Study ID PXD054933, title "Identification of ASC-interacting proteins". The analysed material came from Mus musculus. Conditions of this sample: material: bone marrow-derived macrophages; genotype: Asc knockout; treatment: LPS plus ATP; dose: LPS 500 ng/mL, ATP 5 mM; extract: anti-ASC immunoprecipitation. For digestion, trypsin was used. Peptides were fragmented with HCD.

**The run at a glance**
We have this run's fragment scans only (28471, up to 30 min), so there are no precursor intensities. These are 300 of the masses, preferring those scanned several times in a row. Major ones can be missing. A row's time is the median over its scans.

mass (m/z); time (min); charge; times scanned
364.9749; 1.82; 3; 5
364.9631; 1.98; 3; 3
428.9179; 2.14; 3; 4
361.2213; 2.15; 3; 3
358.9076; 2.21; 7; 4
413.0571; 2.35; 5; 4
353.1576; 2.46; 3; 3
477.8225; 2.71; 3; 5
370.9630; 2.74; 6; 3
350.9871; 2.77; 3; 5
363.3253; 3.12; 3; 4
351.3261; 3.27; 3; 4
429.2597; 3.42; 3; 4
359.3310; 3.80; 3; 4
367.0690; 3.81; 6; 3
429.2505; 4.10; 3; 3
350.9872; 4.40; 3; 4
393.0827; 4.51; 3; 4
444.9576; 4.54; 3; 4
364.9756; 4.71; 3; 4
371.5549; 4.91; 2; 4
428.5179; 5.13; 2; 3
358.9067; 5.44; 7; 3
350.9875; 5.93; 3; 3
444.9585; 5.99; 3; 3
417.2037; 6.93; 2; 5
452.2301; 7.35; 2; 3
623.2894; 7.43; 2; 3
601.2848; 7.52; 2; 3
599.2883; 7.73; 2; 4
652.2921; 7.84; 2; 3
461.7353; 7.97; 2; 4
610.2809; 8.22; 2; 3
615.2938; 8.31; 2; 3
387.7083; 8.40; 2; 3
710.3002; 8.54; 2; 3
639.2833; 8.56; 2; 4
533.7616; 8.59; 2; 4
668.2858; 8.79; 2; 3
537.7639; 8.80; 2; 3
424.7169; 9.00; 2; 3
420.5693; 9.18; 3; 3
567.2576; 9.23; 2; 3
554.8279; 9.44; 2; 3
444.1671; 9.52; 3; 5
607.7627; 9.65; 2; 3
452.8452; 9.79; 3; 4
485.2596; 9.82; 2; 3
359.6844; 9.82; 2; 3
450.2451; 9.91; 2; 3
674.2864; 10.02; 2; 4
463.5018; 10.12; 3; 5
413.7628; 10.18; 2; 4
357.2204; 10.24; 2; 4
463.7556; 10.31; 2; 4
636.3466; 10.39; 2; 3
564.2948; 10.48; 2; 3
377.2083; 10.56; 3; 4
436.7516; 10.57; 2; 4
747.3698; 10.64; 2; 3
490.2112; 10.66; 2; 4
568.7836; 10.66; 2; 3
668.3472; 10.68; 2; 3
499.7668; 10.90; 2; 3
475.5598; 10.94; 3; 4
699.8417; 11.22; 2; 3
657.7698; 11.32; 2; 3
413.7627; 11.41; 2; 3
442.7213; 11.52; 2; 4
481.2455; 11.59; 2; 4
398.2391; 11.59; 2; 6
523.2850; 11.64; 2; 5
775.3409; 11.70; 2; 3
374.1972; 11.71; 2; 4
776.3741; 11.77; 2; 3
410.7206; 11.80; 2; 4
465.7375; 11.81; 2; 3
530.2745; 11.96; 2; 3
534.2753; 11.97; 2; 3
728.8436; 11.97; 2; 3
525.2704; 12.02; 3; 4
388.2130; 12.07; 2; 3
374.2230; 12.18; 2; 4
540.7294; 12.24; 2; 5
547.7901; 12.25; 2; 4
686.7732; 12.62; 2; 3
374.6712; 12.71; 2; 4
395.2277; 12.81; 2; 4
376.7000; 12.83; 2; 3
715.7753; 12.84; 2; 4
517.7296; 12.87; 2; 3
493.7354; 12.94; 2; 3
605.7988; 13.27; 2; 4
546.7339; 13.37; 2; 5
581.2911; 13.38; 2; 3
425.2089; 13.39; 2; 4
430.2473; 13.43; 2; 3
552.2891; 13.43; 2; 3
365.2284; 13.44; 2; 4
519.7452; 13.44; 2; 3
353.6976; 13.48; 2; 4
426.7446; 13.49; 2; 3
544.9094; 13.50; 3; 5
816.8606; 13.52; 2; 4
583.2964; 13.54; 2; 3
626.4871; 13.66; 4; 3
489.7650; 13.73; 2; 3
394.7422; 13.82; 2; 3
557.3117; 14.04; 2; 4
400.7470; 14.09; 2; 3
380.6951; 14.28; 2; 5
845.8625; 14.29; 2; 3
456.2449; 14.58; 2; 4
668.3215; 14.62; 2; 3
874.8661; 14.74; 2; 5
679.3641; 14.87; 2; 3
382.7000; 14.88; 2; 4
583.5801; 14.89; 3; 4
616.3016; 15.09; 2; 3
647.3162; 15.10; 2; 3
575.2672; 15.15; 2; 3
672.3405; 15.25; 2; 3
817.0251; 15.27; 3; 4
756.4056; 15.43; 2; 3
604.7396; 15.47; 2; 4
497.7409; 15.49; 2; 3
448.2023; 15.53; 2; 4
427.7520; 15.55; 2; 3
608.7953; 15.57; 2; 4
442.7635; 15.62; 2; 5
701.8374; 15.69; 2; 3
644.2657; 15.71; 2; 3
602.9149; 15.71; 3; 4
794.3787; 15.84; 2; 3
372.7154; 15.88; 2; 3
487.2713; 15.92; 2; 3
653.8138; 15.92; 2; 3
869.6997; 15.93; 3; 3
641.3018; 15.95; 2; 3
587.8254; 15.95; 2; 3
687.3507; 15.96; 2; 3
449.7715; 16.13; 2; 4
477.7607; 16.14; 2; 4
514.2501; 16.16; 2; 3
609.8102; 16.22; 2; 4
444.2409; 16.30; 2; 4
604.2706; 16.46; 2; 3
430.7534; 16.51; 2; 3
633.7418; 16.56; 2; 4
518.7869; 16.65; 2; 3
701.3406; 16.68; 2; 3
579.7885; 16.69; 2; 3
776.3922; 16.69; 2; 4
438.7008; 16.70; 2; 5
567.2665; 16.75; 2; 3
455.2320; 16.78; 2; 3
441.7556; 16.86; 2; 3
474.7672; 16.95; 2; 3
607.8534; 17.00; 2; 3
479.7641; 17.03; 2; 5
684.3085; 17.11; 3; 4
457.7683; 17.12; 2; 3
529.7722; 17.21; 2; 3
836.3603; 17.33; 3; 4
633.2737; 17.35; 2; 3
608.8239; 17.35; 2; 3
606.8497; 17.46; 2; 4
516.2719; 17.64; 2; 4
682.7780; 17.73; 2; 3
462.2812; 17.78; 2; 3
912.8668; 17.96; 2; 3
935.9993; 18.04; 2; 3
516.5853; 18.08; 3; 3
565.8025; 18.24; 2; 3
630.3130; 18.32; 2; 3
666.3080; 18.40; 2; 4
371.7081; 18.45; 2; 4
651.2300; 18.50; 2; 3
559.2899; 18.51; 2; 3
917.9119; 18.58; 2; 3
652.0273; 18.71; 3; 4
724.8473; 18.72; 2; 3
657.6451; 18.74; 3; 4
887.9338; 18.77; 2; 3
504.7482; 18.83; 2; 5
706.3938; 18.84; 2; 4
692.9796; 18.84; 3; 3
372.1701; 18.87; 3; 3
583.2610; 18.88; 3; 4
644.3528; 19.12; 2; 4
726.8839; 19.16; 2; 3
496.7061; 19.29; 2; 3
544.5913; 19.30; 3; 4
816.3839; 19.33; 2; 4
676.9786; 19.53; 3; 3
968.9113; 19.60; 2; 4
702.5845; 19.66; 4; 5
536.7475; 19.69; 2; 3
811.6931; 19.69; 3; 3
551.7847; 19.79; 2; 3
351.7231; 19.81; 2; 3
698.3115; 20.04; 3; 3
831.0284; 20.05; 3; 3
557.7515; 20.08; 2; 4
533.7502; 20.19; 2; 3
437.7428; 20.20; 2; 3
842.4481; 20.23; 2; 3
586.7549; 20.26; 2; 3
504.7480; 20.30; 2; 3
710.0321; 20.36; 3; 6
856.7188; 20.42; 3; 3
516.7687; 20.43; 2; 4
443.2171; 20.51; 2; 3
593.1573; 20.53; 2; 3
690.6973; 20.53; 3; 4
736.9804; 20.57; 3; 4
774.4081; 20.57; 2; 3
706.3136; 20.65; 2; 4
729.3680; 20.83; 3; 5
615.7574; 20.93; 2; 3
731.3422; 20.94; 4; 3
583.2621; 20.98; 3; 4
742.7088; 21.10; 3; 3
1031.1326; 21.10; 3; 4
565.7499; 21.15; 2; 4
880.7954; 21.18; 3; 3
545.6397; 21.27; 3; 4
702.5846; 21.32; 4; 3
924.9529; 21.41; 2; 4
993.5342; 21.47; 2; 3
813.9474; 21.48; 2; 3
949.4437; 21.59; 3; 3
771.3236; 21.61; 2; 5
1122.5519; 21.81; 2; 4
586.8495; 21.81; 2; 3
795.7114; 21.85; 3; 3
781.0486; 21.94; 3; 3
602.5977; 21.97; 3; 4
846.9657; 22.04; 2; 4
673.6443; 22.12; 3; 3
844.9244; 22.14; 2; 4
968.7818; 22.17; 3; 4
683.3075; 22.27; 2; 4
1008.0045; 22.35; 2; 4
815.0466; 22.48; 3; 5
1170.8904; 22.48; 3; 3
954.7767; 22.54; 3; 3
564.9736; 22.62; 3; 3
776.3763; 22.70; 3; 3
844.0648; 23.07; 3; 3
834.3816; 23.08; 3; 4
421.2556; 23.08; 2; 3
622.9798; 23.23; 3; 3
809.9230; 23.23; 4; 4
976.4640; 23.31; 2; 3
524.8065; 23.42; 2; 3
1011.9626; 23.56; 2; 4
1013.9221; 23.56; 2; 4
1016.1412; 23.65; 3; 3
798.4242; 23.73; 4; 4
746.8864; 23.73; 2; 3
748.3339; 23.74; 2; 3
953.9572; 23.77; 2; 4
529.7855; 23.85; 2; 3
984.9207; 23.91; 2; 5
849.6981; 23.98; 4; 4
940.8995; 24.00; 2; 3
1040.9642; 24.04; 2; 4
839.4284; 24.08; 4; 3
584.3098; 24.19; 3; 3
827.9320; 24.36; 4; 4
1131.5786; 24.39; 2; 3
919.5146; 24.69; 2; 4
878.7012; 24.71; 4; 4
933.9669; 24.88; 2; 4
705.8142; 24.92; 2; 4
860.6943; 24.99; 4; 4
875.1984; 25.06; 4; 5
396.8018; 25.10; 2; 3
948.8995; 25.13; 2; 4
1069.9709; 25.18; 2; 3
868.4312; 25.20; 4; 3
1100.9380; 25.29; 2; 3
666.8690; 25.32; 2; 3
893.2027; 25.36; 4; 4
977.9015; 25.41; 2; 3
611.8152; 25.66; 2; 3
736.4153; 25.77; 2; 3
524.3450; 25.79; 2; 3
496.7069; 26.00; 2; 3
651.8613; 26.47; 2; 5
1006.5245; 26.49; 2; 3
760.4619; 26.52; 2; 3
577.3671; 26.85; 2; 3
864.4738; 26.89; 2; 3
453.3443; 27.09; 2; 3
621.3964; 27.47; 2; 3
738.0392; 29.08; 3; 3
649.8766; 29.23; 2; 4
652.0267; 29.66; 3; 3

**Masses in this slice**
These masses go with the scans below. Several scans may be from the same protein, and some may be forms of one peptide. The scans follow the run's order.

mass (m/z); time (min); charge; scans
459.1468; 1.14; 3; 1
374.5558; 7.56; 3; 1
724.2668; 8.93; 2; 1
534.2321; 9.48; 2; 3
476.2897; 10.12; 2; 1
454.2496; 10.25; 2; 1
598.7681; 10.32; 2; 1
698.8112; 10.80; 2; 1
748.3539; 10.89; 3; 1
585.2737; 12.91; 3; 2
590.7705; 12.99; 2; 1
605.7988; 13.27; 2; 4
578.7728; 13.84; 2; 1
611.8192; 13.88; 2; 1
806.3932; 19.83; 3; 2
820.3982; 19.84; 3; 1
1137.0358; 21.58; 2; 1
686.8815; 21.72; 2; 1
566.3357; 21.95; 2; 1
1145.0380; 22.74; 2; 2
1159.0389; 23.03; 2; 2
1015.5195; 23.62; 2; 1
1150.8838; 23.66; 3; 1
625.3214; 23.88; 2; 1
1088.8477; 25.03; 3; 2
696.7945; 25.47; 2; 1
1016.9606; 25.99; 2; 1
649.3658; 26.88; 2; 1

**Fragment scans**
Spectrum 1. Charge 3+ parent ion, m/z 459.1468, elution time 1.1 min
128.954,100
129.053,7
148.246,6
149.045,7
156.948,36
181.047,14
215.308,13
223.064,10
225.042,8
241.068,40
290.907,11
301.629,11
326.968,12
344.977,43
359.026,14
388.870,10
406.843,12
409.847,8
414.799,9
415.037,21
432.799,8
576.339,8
Fragment ions: nothing assigned
Assignment: no peptide assigned

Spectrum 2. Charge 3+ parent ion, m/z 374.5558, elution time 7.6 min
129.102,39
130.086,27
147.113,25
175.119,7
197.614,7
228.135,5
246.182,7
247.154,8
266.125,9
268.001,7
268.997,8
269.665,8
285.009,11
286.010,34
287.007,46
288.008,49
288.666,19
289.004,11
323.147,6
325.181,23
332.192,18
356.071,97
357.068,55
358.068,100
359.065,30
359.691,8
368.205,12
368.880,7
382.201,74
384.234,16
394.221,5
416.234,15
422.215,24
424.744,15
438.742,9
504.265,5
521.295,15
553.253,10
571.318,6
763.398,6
Fragment ions: 147.113 -> y1 +K; 246.182 -> y2 +V; 384.234 -> b3 +RLN; 521.295 -> b4 +H; 325.181 -> b5(2+) +Q; 763.398 -> b6 +N; 382.201 -> b6(2+); 438.742 -> b7(2+) +I; 129.102 -> y1-18; 130.086 -> y1-17; 504.265 -> b4-17; 368.880 -> parent-17(3+)
Assignment: RLNHQNIVK, probability 0.99

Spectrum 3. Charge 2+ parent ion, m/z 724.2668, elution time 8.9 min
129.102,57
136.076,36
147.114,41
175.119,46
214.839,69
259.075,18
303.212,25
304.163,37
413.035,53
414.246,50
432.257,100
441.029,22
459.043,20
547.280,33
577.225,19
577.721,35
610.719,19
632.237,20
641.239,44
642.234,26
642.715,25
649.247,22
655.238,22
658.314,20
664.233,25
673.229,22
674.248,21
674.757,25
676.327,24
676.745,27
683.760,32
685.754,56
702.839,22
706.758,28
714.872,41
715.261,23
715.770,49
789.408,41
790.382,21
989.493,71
Fragment ions: nothing assigned
Assignment: no peptide assigned

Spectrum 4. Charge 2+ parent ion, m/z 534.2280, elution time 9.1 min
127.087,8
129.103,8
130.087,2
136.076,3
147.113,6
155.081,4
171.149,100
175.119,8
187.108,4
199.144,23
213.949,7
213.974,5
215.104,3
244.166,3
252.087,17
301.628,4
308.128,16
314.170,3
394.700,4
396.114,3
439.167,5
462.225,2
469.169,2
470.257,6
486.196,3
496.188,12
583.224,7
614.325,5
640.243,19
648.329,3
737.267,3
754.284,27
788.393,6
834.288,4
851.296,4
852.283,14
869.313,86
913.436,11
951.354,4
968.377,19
Fragment ions: 147.113 -> y1 +K; 308.128 -> y2 +C[+58.0055]; 439.167 -> y3 +M; 496.188 -> y4 +G; 583.224 -> y5 +S; 640.243 -> y6 +G; 754.284 -> y7 +N; 869.313 -> y8 +D; 968.377 -> y9 +V; 199.144 -> b2 +VV; 314.170 -> b3 +D; 129.103 -> y1-18; 130.087 -> y1-17; 737.267 -> y7-17; 851.296 -> y8-18; 852.283 -> y8-17; 951.354 -> y9-17; 171.149 -> a2; 187.108 -> int VD-28; 215.104 -> int VD
Assignment: VVDNGSGMC[+58.0055]K, probability 0.90

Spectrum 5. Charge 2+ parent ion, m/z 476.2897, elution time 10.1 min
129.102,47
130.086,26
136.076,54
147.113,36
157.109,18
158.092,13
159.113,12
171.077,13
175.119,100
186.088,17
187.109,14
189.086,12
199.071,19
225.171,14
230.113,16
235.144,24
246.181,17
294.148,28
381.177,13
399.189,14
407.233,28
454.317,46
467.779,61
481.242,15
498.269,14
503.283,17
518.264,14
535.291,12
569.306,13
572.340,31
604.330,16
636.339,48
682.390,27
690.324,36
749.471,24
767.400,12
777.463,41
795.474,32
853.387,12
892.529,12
Fragment ions: 175.119 -> y1 +R; 498.269 -> y4 +PPE; 569.306 -> y5 +A; 682.390 -> y6 +I; 795.474 -> y7 +I; 454.317 -> b4; 777.463 -> b7 +PPE; 157.109 -> y1-18; 158.092 -> y1-17; 481.242 -> y4-17; 749.471 -> a7; 467.779 -> parent-17(2+)
Assignment: RIIAPPER, probability 0.99

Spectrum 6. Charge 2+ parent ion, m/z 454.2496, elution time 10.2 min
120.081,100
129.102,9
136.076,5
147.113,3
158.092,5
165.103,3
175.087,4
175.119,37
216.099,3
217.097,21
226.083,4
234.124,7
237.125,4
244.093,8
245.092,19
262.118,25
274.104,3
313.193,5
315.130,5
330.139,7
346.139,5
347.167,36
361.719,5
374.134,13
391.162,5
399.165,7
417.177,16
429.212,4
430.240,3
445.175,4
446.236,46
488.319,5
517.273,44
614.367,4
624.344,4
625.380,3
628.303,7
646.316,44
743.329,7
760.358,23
Fragment ions: nothing assigned
Assignment: unidentified
Several fragments fit a peptide of similar m/z: FNEAVGDR/2 at m/z 454.22, with 175.119 -> y1; 262.118 -> b2; 347.167 -> y3; 391.162 -> b3; 446.236 -> y4; 517.273 -> y5; 646.316 -> y6; 760.358 -> y7

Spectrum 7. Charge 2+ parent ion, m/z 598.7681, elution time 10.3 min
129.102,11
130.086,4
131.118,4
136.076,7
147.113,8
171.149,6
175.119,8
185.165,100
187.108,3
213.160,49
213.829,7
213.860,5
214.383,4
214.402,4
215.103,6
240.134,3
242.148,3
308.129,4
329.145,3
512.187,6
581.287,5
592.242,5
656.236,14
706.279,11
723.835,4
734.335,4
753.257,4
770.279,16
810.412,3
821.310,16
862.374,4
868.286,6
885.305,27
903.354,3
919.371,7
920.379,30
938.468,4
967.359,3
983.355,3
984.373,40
Fragment ions: 147.113 -> y1 +K; 308.129 -> y2 +C[+58.0055]; 512.187 -> y4 +GM[+15.9949]; 656.236 -> y6 +GS; 770.279 -> y7 +N; 885.305 -> y8 +D; 984.373 -> y9 +V; 213.160 -> b2 +LV; 129.102 -> y1-18; 130.086 -> y1-17; 592.242 -> y6-64; 706.279 -> y7-64; 753.257 -> y7-17; 821.310 -> y8-64; 868.286 -> y8-17; 920.379 -> y9-64; 581.287 -> b6-17; 185.165 -> a2; 187.108 -> int VD-28; 215.103 -> int VD; 329.145 -> int VDN
Assignment: LVVDNGSGM[+15.9949]C[+58.0055]K, probability 0.90

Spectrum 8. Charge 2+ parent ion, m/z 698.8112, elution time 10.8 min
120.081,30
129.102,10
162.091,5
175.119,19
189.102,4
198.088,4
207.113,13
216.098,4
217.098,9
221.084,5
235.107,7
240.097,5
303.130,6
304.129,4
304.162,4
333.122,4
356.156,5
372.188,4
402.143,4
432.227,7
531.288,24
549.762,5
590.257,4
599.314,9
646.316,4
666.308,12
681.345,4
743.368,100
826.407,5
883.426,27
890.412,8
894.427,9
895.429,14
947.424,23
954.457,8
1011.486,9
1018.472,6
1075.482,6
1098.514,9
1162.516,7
Fragment ions: 175.119 -> y1 +R; 304.162 -> y2 +E; 531.288 -> y4 +VQ; 646.316 -> y5 +D; 743.368 -> y6 +P; 372.188 -> y6(2+); 890.412 -> y7 +M[+15.9949]; 947.424 -> y8 +G; 1018.472 -> y9 +A; 1075.482 -> y10 +G; 1162.516 -> y11 +S; 235.107 -> b2 +FS; 826.407 -> y7-64; 883.426 -> y8-64; 954.457 -> y9-64; 1011.486 -> y10-64; 1098.514 -> y11-64; 217.098 -> b2-18; 304.129 -> b3-18; 590.257 -> b7-64; 207.113 -> a2; 198.088 -> int SGA-18; 216.098 -> int SGA; 303.130 -> int SSGA; 333.122 -> int GAGM[+15.9949]; 120.081 -> immonium F
Assignment: FSSGAGM[+15.9949]PDVQER, probability 0.99

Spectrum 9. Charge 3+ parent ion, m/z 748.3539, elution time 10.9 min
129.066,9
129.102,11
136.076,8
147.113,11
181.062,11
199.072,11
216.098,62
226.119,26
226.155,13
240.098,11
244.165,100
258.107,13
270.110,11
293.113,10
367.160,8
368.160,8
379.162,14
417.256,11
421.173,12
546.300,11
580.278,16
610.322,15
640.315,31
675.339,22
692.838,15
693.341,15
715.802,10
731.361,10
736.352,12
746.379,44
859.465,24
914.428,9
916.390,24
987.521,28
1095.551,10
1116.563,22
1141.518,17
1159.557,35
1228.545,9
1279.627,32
Fragment ions: 147.113 -> y1 +K; 244.165 -> y2 +P; 610.322 -> y6; 1159.557 -> y11; 580.278 -> y11(2+); 692.838 -> y13(2+) +PQ; 736.352 -> y14(2+) +S; 129.102 -> y1-18; 226.155 -> y2-18; 1095.551 -> y11-64; 270.110 -> b3-18; 240.098 -> int GAE-18; 258.107 -> int GAE; 367.160 -> int PGPD; 693.341 -> y13(2+) isotope
Assignment: ASEQGAEVSPQPM[+15.9949]APHPGPDPK, probability 0.90

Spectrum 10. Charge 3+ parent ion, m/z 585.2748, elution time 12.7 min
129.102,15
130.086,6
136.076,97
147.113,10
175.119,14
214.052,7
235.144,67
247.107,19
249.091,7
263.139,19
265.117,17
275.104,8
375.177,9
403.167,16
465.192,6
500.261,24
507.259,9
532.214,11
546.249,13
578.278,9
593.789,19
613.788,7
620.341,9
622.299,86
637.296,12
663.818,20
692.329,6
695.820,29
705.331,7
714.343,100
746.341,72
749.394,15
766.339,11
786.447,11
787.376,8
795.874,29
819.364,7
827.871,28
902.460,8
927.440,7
Fragment ions: nothing assigned
Assignment: no peptide assigned

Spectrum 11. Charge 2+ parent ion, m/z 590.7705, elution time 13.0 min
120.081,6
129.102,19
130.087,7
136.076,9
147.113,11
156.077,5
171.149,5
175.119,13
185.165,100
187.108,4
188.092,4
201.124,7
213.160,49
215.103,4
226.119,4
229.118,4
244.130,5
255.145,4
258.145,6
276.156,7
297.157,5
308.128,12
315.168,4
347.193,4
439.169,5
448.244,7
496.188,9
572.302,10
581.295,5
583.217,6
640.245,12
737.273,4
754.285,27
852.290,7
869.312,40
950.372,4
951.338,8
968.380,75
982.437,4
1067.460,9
Compared with scan 7, the neutral mass is about 16.00 Da lighter. Shared peaks include scan 7's b2, y1 and y2. Shifted by that mass: that scan's y4 to 496.188, y6 to 640.245, y7 to 754.285, y8 to 869.312, y9 to 968.380.
Fragment ions: 147.113 -> y1 +K; 308.128 -> y2 +C[+58.0055]; 439.169 -> y3 +M; 496.188 -> y4 +G; 583.217 -> y5 +S; 640.245 -> y6 +G; 754.285 -> y7 +N; 869.312 -> y8 +D; 968.380 -> y9 +V; 1067.460 -> y10 +V; 213.160 -> b2 +LV; 129.102 -> y1-18; 130.087 -> y1-17; 852.290 -> y8-17; 950.372 -> y9-18; 581.295 -> b6-17; 185.165 -> a2; 187.108 -> int VD-28; 215.103 -> int VD
Assignment: LVVDNGSGMC[+58.0055]K, probability 0.90

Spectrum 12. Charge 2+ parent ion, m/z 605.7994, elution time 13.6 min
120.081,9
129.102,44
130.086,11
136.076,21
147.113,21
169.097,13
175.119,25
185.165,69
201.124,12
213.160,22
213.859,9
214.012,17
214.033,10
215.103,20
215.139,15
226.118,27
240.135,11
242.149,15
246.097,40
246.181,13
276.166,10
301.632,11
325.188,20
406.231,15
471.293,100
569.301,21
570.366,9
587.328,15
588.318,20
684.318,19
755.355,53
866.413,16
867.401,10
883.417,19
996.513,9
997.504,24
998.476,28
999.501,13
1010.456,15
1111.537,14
Fragment ions: 147.113 -> y1 +K; 406.231 -> y4 +STA; 569.301 -> y5 +Y; 684.318 -> y6 +D; 755.355 -> y7 +A; 883.417 -> y8 +Q; 996.513 -> y9 +L; 1111.537 -> y10 +D; 215.103 -> b2 +VD; 129.102 -> y1-18; 130.086 -> y1-17; 201.124 -> y2-17; 136.076 -> immonium Y
Assignment: VDLQADYSTAK, probability 0.99

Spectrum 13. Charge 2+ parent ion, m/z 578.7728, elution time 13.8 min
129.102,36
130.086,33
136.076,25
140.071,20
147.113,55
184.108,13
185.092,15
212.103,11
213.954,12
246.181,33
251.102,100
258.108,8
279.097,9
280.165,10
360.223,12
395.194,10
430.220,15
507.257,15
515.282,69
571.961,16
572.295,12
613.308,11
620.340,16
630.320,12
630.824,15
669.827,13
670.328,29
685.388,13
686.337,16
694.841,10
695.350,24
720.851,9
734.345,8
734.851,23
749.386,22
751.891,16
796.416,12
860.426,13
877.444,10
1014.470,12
Fragment ions: nothing assigned
Assignment: unidentified
Several fragments fit a peptide of similar m/z: DYQELM[+15.9949]NVK/2 at m/z 578.27, with 147.113 -> y1; 246.181 -> y2; 279.097 -> b2; 360.223 -> y3; 507.257 -> y4; 620.340 -> y5; 749.386 -> y6; 877.444 -> y7

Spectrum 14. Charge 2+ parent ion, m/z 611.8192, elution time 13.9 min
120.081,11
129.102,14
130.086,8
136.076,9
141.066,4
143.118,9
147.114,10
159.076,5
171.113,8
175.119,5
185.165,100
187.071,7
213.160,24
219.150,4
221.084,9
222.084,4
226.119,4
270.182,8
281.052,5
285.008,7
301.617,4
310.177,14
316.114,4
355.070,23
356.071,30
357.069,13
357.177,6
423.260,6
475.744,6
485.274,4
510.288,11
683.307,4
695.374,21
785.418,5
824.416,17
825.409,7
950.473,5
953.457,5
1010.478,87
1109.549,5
Fragment ions: 147.114 -> y1 +K; 310.177 -> y2 +Y; 423.260 -> y3 +I; 510.288 -> y4 +S; 695.374 -> y6 +GQ; 824.416 -> y7 +E; 953.457 -> y8 +E; 1010.478 -> y9 +G; 1109.549 -> y10 +V; 213.160 -> b2 +LV; 270.182 -> b3 +G; 129.102 -> y1-18; 130.086 -> y1-17; 185.165 -> a2; 159.076 -> int GE-28; 187.071 -> int GE; 316.114 -> int GEE; 136.076 -> immonium Y
Assignment: LVGEEGQSIYK, probability 0.99

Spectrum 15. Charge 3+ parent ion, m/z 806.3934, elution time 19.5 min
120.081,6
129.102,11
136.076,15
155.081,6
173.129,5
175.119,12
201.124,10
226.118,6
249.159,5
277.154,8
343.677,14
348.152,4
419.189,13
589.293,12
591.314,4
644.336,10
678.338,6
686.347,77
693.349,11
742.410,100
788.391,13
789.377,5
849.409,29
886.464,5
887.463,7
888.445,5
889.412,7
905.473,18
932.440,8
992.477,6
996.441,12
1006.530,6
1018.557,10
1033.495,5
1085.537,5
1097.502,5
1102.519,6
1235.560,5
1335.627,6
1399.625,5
Fragment ions: 175.119 -> y1 +R; 589.293 -> y5; 686.347 -> y6 +P; 343.677 -> y6(2+); 849.409 -> y7 +Y; 996.441 -> y8 +M[+15.9949]; 1097.502 -> y9 +T; 1399.625 -> y13; 591.314 -> b5; 905.473 -> b8 +NTV; 1018.557 -> b9 +L; 1033.495 -> y9-64; 226.118 -> b2-18; 788.391 -> b7-18; 789.377 -> b7-17; 887.463 -> b8-18; 888.445 -> b8-17; 173.129 -> int TV-28; 201.124 -> int TV; 249.159 -> int LY-28; 277.154 -> int LY; 136.076 -> immonium Y
Assignment: KDLYANTVLSGGTTM[+15.9949]YPDIADR, probability 0.90

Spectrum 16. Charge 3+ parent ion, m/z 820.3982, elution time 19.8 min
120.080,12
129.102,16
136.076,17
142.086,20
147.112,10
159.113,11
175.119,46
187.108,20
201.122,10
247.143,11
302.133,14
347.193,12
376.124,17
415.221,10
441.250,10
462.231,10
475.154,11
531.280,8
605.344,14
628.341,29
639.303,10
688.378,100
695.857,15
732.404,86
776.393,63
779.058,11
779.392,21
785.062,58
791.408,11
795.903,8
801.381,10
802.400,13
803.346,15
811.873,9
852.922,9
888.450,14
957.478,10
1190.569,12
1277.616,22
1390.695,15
Fragment ions: nothing assigned
Assignment: unknown

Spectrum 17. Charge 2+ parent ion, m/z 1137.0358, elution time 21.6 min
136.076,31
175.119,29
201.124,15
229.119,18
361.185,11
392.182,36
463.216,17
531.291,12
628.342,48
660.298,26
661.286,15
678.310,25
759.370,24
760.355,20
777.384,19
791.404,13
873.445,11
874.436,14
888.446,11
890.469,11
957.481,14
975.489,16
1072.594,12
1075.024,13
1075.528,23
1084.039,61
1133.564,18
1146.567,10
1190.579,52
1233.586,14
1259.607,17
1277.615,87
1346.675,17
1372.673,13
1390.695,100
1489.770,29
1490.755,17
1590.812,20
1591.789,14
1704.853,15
Fragment ions: 175.119 -> y1 +R; 361.185 -> y3 +AD; 229.119 -> b2 +DL; 392.182 -> b3 +Y; 463.216 -> b4 +A; 678.310 -> b6 +NT; 777.384 -> b7 +V; 890.469 -> b8 +L; 660.298 -> b6-18; 661.286 -> b6-17; 759.370 -> b7-18; 760.355 -> b7-17; 873.445 -> b8-17; 201.124 -> a2; 136.076 -> immonium Y
Assignment: DLYANTVLSGGTTMYPDIADR, probability 0.90

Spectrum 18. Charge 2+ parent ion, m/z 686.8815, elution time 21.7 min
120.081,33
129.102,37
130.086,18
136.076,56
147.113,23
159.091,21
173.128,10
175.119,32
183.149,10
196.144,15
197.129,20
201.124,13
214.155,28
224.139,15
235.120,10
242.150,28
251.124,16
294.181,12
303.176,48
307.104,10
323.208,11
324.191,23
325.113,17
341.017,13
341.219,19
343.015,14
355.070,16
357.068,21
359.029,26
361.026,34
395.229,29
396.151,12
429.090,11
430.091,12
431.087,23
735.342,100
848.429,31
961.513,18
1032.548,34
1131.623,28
Fragment ions: 175.119 -> y1 +R; 303.176 -> y2 +Q; 735.342 -> y6; 848.429 -> y7 +I; 961.513 -> y8 +L; 1032.548 -> y9 +A; 1131.623 -> y10 +V; 242.150 -> b2 +QL; 341.219 -> b3 +V; 224.139 -> b2-18; 323.208 -> b3-18; 324.191 -> b3-17; 395.229 -> b4-17; 214.155 -> a2; 136.076 -> immonium Y
Assignment: QLVALIPYGDQR, probability 0.99

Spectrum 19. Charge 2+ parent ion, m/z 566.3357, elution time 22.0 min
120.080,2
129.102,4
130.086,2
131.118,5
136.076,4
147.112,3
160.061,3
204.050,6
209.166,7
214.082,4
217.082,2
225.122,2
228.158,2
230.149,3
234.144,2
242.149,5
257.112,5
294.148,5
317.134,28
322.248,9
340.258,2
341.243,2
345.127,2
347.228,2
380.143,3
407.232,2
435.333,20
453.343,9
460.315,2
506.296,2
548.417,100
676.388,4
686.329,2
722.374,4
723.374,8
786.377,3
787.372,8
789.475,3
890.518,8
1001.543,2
Fragment ions: 147.112 -> y1 +K; 234.144 -> y2 +S; 347.228 -> y3 +L; 460.315 -> y4 +I; 676.388 -> y6 +SE; 789.475 -> y7 +L; 890.518 -> y8 +T; 242.149 -> b2 +LQ; 129.102 -> y1-18; 130.086 -> y1-17; 1001.543 -> y9-17; 225.122 -> b2-17
Assignment: LQTLSEILSK, probability 0.90

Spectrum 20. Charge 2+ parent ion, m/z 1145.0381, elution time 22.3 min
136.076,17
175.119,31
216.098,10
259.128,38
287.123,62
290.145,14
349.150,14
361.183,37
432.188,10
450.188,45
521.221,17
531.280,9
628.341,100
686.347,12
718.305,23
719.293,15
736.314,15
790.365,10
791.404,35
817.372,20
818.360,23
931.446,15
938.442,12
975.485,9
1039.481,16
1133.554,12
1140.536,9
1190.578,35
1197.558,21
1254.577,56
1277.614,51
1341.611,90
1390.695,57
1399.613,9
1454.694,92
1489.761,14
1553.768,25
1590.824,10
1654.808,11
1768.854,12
Compared with scan 15, the neutral mass is about 128.10 Da lighter. Recurring here: that scan's y1, y6 and y13.
Fragment ions: 175.119 -> y1 +R; 290.145 -> y2 +D; 361.183 -> y3 +A; 686.347 -> y6 +PDI; 1399.613 -> y13; 136.076 -> immonium Y
Assignment: DLYANTVLSGGTTM[+15.9949]YPDIADR, probability 0.90

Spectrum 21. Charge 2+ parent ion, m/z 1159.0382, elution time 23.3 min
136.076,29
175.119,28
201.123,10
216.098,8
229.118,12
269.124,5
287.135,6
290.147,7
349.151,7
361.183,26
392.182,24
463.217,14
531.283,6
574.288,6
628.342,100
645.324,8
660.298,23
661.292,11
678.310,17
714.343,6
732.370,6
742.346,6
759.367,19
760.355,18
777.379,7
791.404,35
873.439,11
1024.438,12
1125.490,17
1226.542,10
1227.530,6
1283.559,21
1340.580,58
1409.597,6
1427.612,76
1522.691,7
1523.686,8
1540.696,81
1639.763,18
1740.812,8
Fragment ions: nothing assigned
Assignment: no peptide assigned

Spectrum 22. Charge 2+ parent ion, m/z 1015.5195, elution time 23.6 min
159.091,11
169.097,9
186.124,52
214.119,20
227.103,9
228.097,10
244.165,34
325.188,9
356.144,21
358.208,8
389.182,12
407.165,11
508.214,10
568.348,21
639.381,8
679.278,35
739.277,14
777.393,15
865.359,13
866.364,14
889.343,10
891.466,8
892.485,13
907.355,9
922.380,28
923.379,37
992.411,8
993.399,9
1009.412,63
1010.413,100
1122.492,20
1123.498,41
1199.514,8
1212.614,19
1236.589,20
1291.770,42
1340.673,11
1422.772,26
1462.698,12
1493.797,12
Fragment ions: 244.165 -> y2 +PK; 358.208 -> y3 +N; 568.348 -> y5 +PL; 639.381 -> y6 +A; 1462.698 -> b13
Assignment: [+27.9949]-VAPEEHPM[+15.9949]LLTEAPLNPK, probability 0.20; or VAPEEHPM[+15.9949]LLT[+27.9949]EAPLNPK, probability 0.15; or anything else, probability 0.65

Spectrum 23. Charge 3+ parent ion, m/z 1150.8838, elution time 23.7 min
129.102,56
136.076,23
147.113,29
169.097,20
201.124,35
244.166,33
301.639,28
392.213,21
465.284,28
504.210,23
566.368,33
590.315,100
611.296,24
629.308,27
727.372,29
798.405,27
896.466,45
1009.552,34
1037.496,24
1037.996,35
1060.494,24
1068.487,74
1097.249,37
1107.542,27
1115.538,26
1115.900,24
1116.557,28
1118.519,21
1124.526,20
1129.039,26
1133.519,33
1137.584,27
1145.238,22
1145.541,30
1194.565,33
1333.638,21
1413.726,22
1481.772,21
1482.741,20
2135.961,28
Fragment ions: nothing assigned
Assignment: not identified

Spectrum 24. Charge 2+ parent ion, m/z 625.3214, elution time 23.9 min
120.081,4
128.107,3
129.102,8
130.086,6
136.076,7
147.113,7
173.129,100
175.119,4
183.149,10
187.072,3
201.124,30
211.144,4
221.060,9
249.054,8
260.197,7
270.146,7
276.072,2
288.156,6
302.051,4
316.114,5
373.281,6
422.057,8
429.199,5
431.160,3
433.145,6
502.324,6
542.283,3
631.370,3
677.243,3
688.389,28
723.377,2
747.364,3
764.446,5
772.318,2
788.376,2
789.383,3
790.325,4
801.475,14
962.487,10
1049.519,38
Fragment ions: 147.113 -> y1 +K; 260.197 -> y2 +L; 373.281 -> y3 +L; 502.324 -> y4 +E; 631.370 -> y5 +E; 688.389 -> y6 +G; 801.475 -> y7 +L; 962.487 -> y8 +C[+58.0055]; 1049.519 -> y9 +S; 201.124 -> b2 +SL; 288.156 -> b3 +S; 129.102 -> y1-18; 130.086 -> y1-17; 270.146 -> b3-18; 431.160 -> b4-18; 173.129 -> a2; 187.072 -> int GE; 221.060 -> int SC[+58.0055]-28; 249.054 -> int SC[+58.0055]; 316.114 -> int GEE; 429.199 -> int LGEE
Assignment: SLSC[+58.0055]LGEELLK, probability 0.90

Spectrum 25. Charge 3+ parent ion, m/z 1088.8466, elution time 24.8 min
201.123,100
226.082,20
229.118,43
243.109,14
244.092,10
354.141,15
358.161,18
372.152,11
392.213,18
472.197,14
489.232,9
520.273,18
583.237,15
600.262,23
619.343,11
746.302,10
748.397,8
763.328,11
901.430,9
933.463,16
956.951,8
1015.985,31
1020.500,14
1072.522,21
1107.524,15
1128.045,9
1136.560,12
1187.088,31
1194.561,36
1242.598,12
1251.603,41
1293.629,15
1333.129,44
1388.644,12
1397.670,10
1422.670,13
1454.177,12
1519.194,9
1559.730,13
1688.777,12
Fragment ions: 392.213 -> y4; 520.273 -> y5 +Q; 619.343 -> y6 +V; 933.463 -> y9 +GQE; 1020.500 -> y10 +S; 1107.524 -> y11 +S; 1194.561 -> y12 +S; 1293.629 -> y13 +V; 1422.670 -> y14 +E; 1559.730 -> y15 +H; 1688.777 -> y16 +E; 901.430 -> y17(2+) +I; 1015.985 -> y19(2+) +TQ; 1072.522 -> y20(2+) +I; 1136.560 -> y21(2+) +Q; 1187.088 -> y22(2+) +T; 1251.603 -> y23(2+) +E; 1333.129 -> y24(2+) +Y; 1454.177 -> y26(2+) +NQ; 229.118 -> b2 +DI; 358.161 -> b3 +E; 472.197 -> b4 +N; 600.262 -> b5 +Q; 763.328 -> b6 +Y; 956.951 -> y18-17(2+); 1128.045 -> y21-17(2+); 1242.598 -> y23-18(2+); 1388.644 -> y25-17(2+); 583.237 -> b5-17; 746.302 -> b6-17; 201.123 -> a2; 226.082 -> int EN-18; 243.109 -> int NQ; 244.092 -> int EN; 354.141 -> int ENQ-18; 372.152 -> int ENQ
Assignment: DIENQYETQITQIEHEVSSSGQEVQSSAK, probability 0.99

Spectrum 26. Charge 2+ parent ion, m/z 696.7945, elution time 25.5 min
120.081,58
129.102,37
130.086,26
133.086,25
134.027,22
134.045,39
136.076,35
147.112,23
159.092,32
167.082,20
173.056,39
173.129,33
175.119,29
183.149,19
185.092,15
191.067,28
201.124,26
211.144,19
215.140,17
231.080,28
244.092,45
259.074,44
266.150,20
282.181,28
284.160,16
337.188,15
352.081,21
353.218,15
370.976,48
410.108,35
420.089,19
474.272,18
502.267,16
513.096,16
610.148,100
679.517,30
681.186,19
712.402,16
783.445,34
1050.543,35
Fragment ions: 134.045 -> y1 +D; 191.067 -> y2 +G; 352.081 -> y3 +C[+58.0055]; 513.096 -> y4 +C[+58.0055]; 610.148 -> y5 +P; 681.186 -> y6 +A; 502.267 -> b5; 712.402 -> b7 +PL; 783.445 -> b8 +A; 173.056 -> y2-18; 337.188 -> b4-18; 474.272 -> a5; 266.150 -> int PSV-18; 282.181 -> int PLA; 284.160 -> int PSV; 420.089 -> int PC[+58.0055]C[+58.0055]; 120.081 -> immonium F
Assignment: APSVFPLAPC[+58.0055]C[+58.0055]GD, probability 0.90

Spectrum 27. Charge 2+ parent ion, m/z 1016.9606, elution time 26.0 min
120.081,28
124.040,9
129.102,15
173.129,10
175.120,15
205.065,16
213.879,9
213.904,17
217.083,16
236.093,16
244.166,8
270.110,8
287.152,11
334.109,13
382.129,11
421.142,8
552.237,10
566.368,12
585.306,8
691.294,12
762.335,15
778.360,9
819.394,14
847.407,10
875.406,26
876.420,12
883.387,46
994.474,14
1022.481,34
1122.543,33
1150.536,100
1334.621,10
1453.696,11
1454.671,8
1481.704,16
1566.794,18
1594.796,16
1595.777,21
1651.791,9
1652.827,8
Fragment ions: 382.129 -> y3 +M[+15.9949]ES; 552.237 -> y5 +LG; 883.387 -> y8 +PSF; 691.294 -> b5; 762.335 -> b6 +A; 875.406 -> b7 +L; 1022.481 -> b8 +F; 1150.536 -> b9 +Q; 1334.621 -> b11 +PS; 1481.704 -> b12 +F; 1594.796 -> b13 +L; 1651.791 -> b14 +G; 217.083 -> y2-18; 421.142 -> y4-18; 819.394 -> y8-64; 1454.671 -> y13-17; 287.152 -> b2-17; 1122.543 -> a9; 1453.696 -> a12; 205.065 -> int GM[+15.9949]; 334.109 -> int GM[+15.9949]E; 120.081 -> immonium F
Assignment: FRC[+58.0055]PEALFQPSFLGM[+15.9949]ES, probability 0.90

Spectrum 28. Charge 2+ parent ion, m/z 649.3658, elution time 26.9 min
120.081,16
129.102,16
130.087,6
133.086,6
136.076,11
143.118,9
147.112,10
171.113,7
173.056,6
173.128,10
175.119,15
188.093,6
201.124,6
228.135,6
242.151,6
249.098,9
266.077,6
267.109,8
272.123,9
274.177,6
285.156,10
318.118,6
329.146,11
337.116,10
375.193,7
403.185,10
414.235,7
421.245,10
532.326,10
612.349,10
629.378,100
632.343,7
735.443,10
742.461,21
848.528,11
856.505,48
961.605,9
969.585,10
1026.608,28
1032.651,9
Fragment ions: 175.119 -> y1 +R; 532.326 -> y4 +PLF; 629.378 -> y5 +P; 742.461 -> y6 +L; 856.505 -> y7 +N; 969.585 -> y8 +L; 1026.608 -> y9 +G; 173.056 -> b2 +DG; 272.123 -> b3 +V; 329.146 -> b4 +G; 612.349 -> y5-17; 143.118 -> int GL-28; 171.113 -> int GL; 228.135 -> int LN; 285.156 -> int GLN; 120.081 -> immonium F
Assignment: DGVGLNLPPLFR, probability 0.99

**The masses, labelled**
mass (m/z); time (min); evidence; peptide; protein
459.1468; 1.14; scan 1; unknown; -
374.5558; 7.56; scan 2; RLNHQNIVK; Ikbke
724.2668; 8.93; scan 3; unknown; -
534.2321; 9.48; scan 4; VVDNGSGMC[+58.0055]K; Actb (or a close relative)
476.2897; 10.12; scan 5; RIIAPPER; a variant or close relative of Actb
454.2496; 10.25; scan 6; unknown; -
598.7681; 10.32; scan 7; LVVDNGSGM[+15.9949]C[+58.0055]K; Actb (or a close relative)
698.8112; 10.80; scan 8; FSSGAGM[+15.9949]PDVQER; Ikbke
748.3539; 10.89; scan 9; ASEQGAEVSPQPM[+15.9949]APHPGPDPK; Ikbke
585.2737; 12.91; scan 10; unknown; -
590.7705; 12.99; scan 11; LVVDNGSGMC[+58.0055]K; Actb (or a close relative)
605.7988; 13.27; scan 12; VDLQADYSTAK; Ikbke
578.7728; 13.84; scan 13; unknown; -
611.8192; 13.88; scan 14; LVGEEGQSIYK; Ikbke
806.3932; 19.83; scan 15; KDLYANTVLSGGTTM[+15.9949]YPDIADR; a variant or close relative of Actb
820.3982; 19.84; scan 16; unknown; -
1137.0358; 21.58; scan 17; DLYANTVLSGGTTMYPDIADR; a variant or close relative of Actb
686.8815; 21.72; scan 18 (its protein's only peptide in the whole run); QLVALIPYGDQR; Tmem106a (rests on one peptide)
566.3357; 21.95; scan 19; LQTLSEILSK; Ikbke
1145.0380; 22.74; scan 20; DLYANTVLSGGTTM[+15.9949]YPDIADR; a variant or close relative of Actb
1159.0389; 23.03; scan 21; unknown; -
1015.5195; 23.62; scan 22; [+27.9949]-VAPEEHPM[+15.9949]LLTEAPLNPK (only a guess); a variant or close relative of Actb, if the peptide is right
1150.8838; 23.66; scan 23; unknown; -
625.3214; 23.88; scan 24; SLSC[+58.0055]LGEELLK; Ikbke
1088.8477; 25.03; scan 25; DIENQYETQITQIEHEVSSSGQEVQSSAK; KRT9 of Homo sapiens (or a close relative), a contaminant
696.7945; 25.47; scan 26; APSVFPLAPC[+58.0055]C[+58.0055]GD; -
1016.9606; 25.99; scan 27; FRC[+58.0055]PEALFQPSFLGM[+15.9949]ES; Actb (or a close relative)
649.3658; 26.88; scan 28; DGVGLNLPPLFR; Slfn5

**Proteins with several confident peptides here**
- Scans 2, 8, 9, 12, 14, 19 and 24: 7 peptides of Inhibitor of nuclear factor kappa-B kinase subunit epsilon (Ikbke, Q9R0T8). These scans cover residues 61-69, 144-154, 408-418, 479-491, 501-510, 521-531 and 657-678 of its 717 residues.
- Scans 4, 5, 7, 11, 15, 17, 20 and 27: 6 peptides of Actin, cytoplasmic 1 (Actb, P60710) or of its close relatives. Scan 22 may belong here too.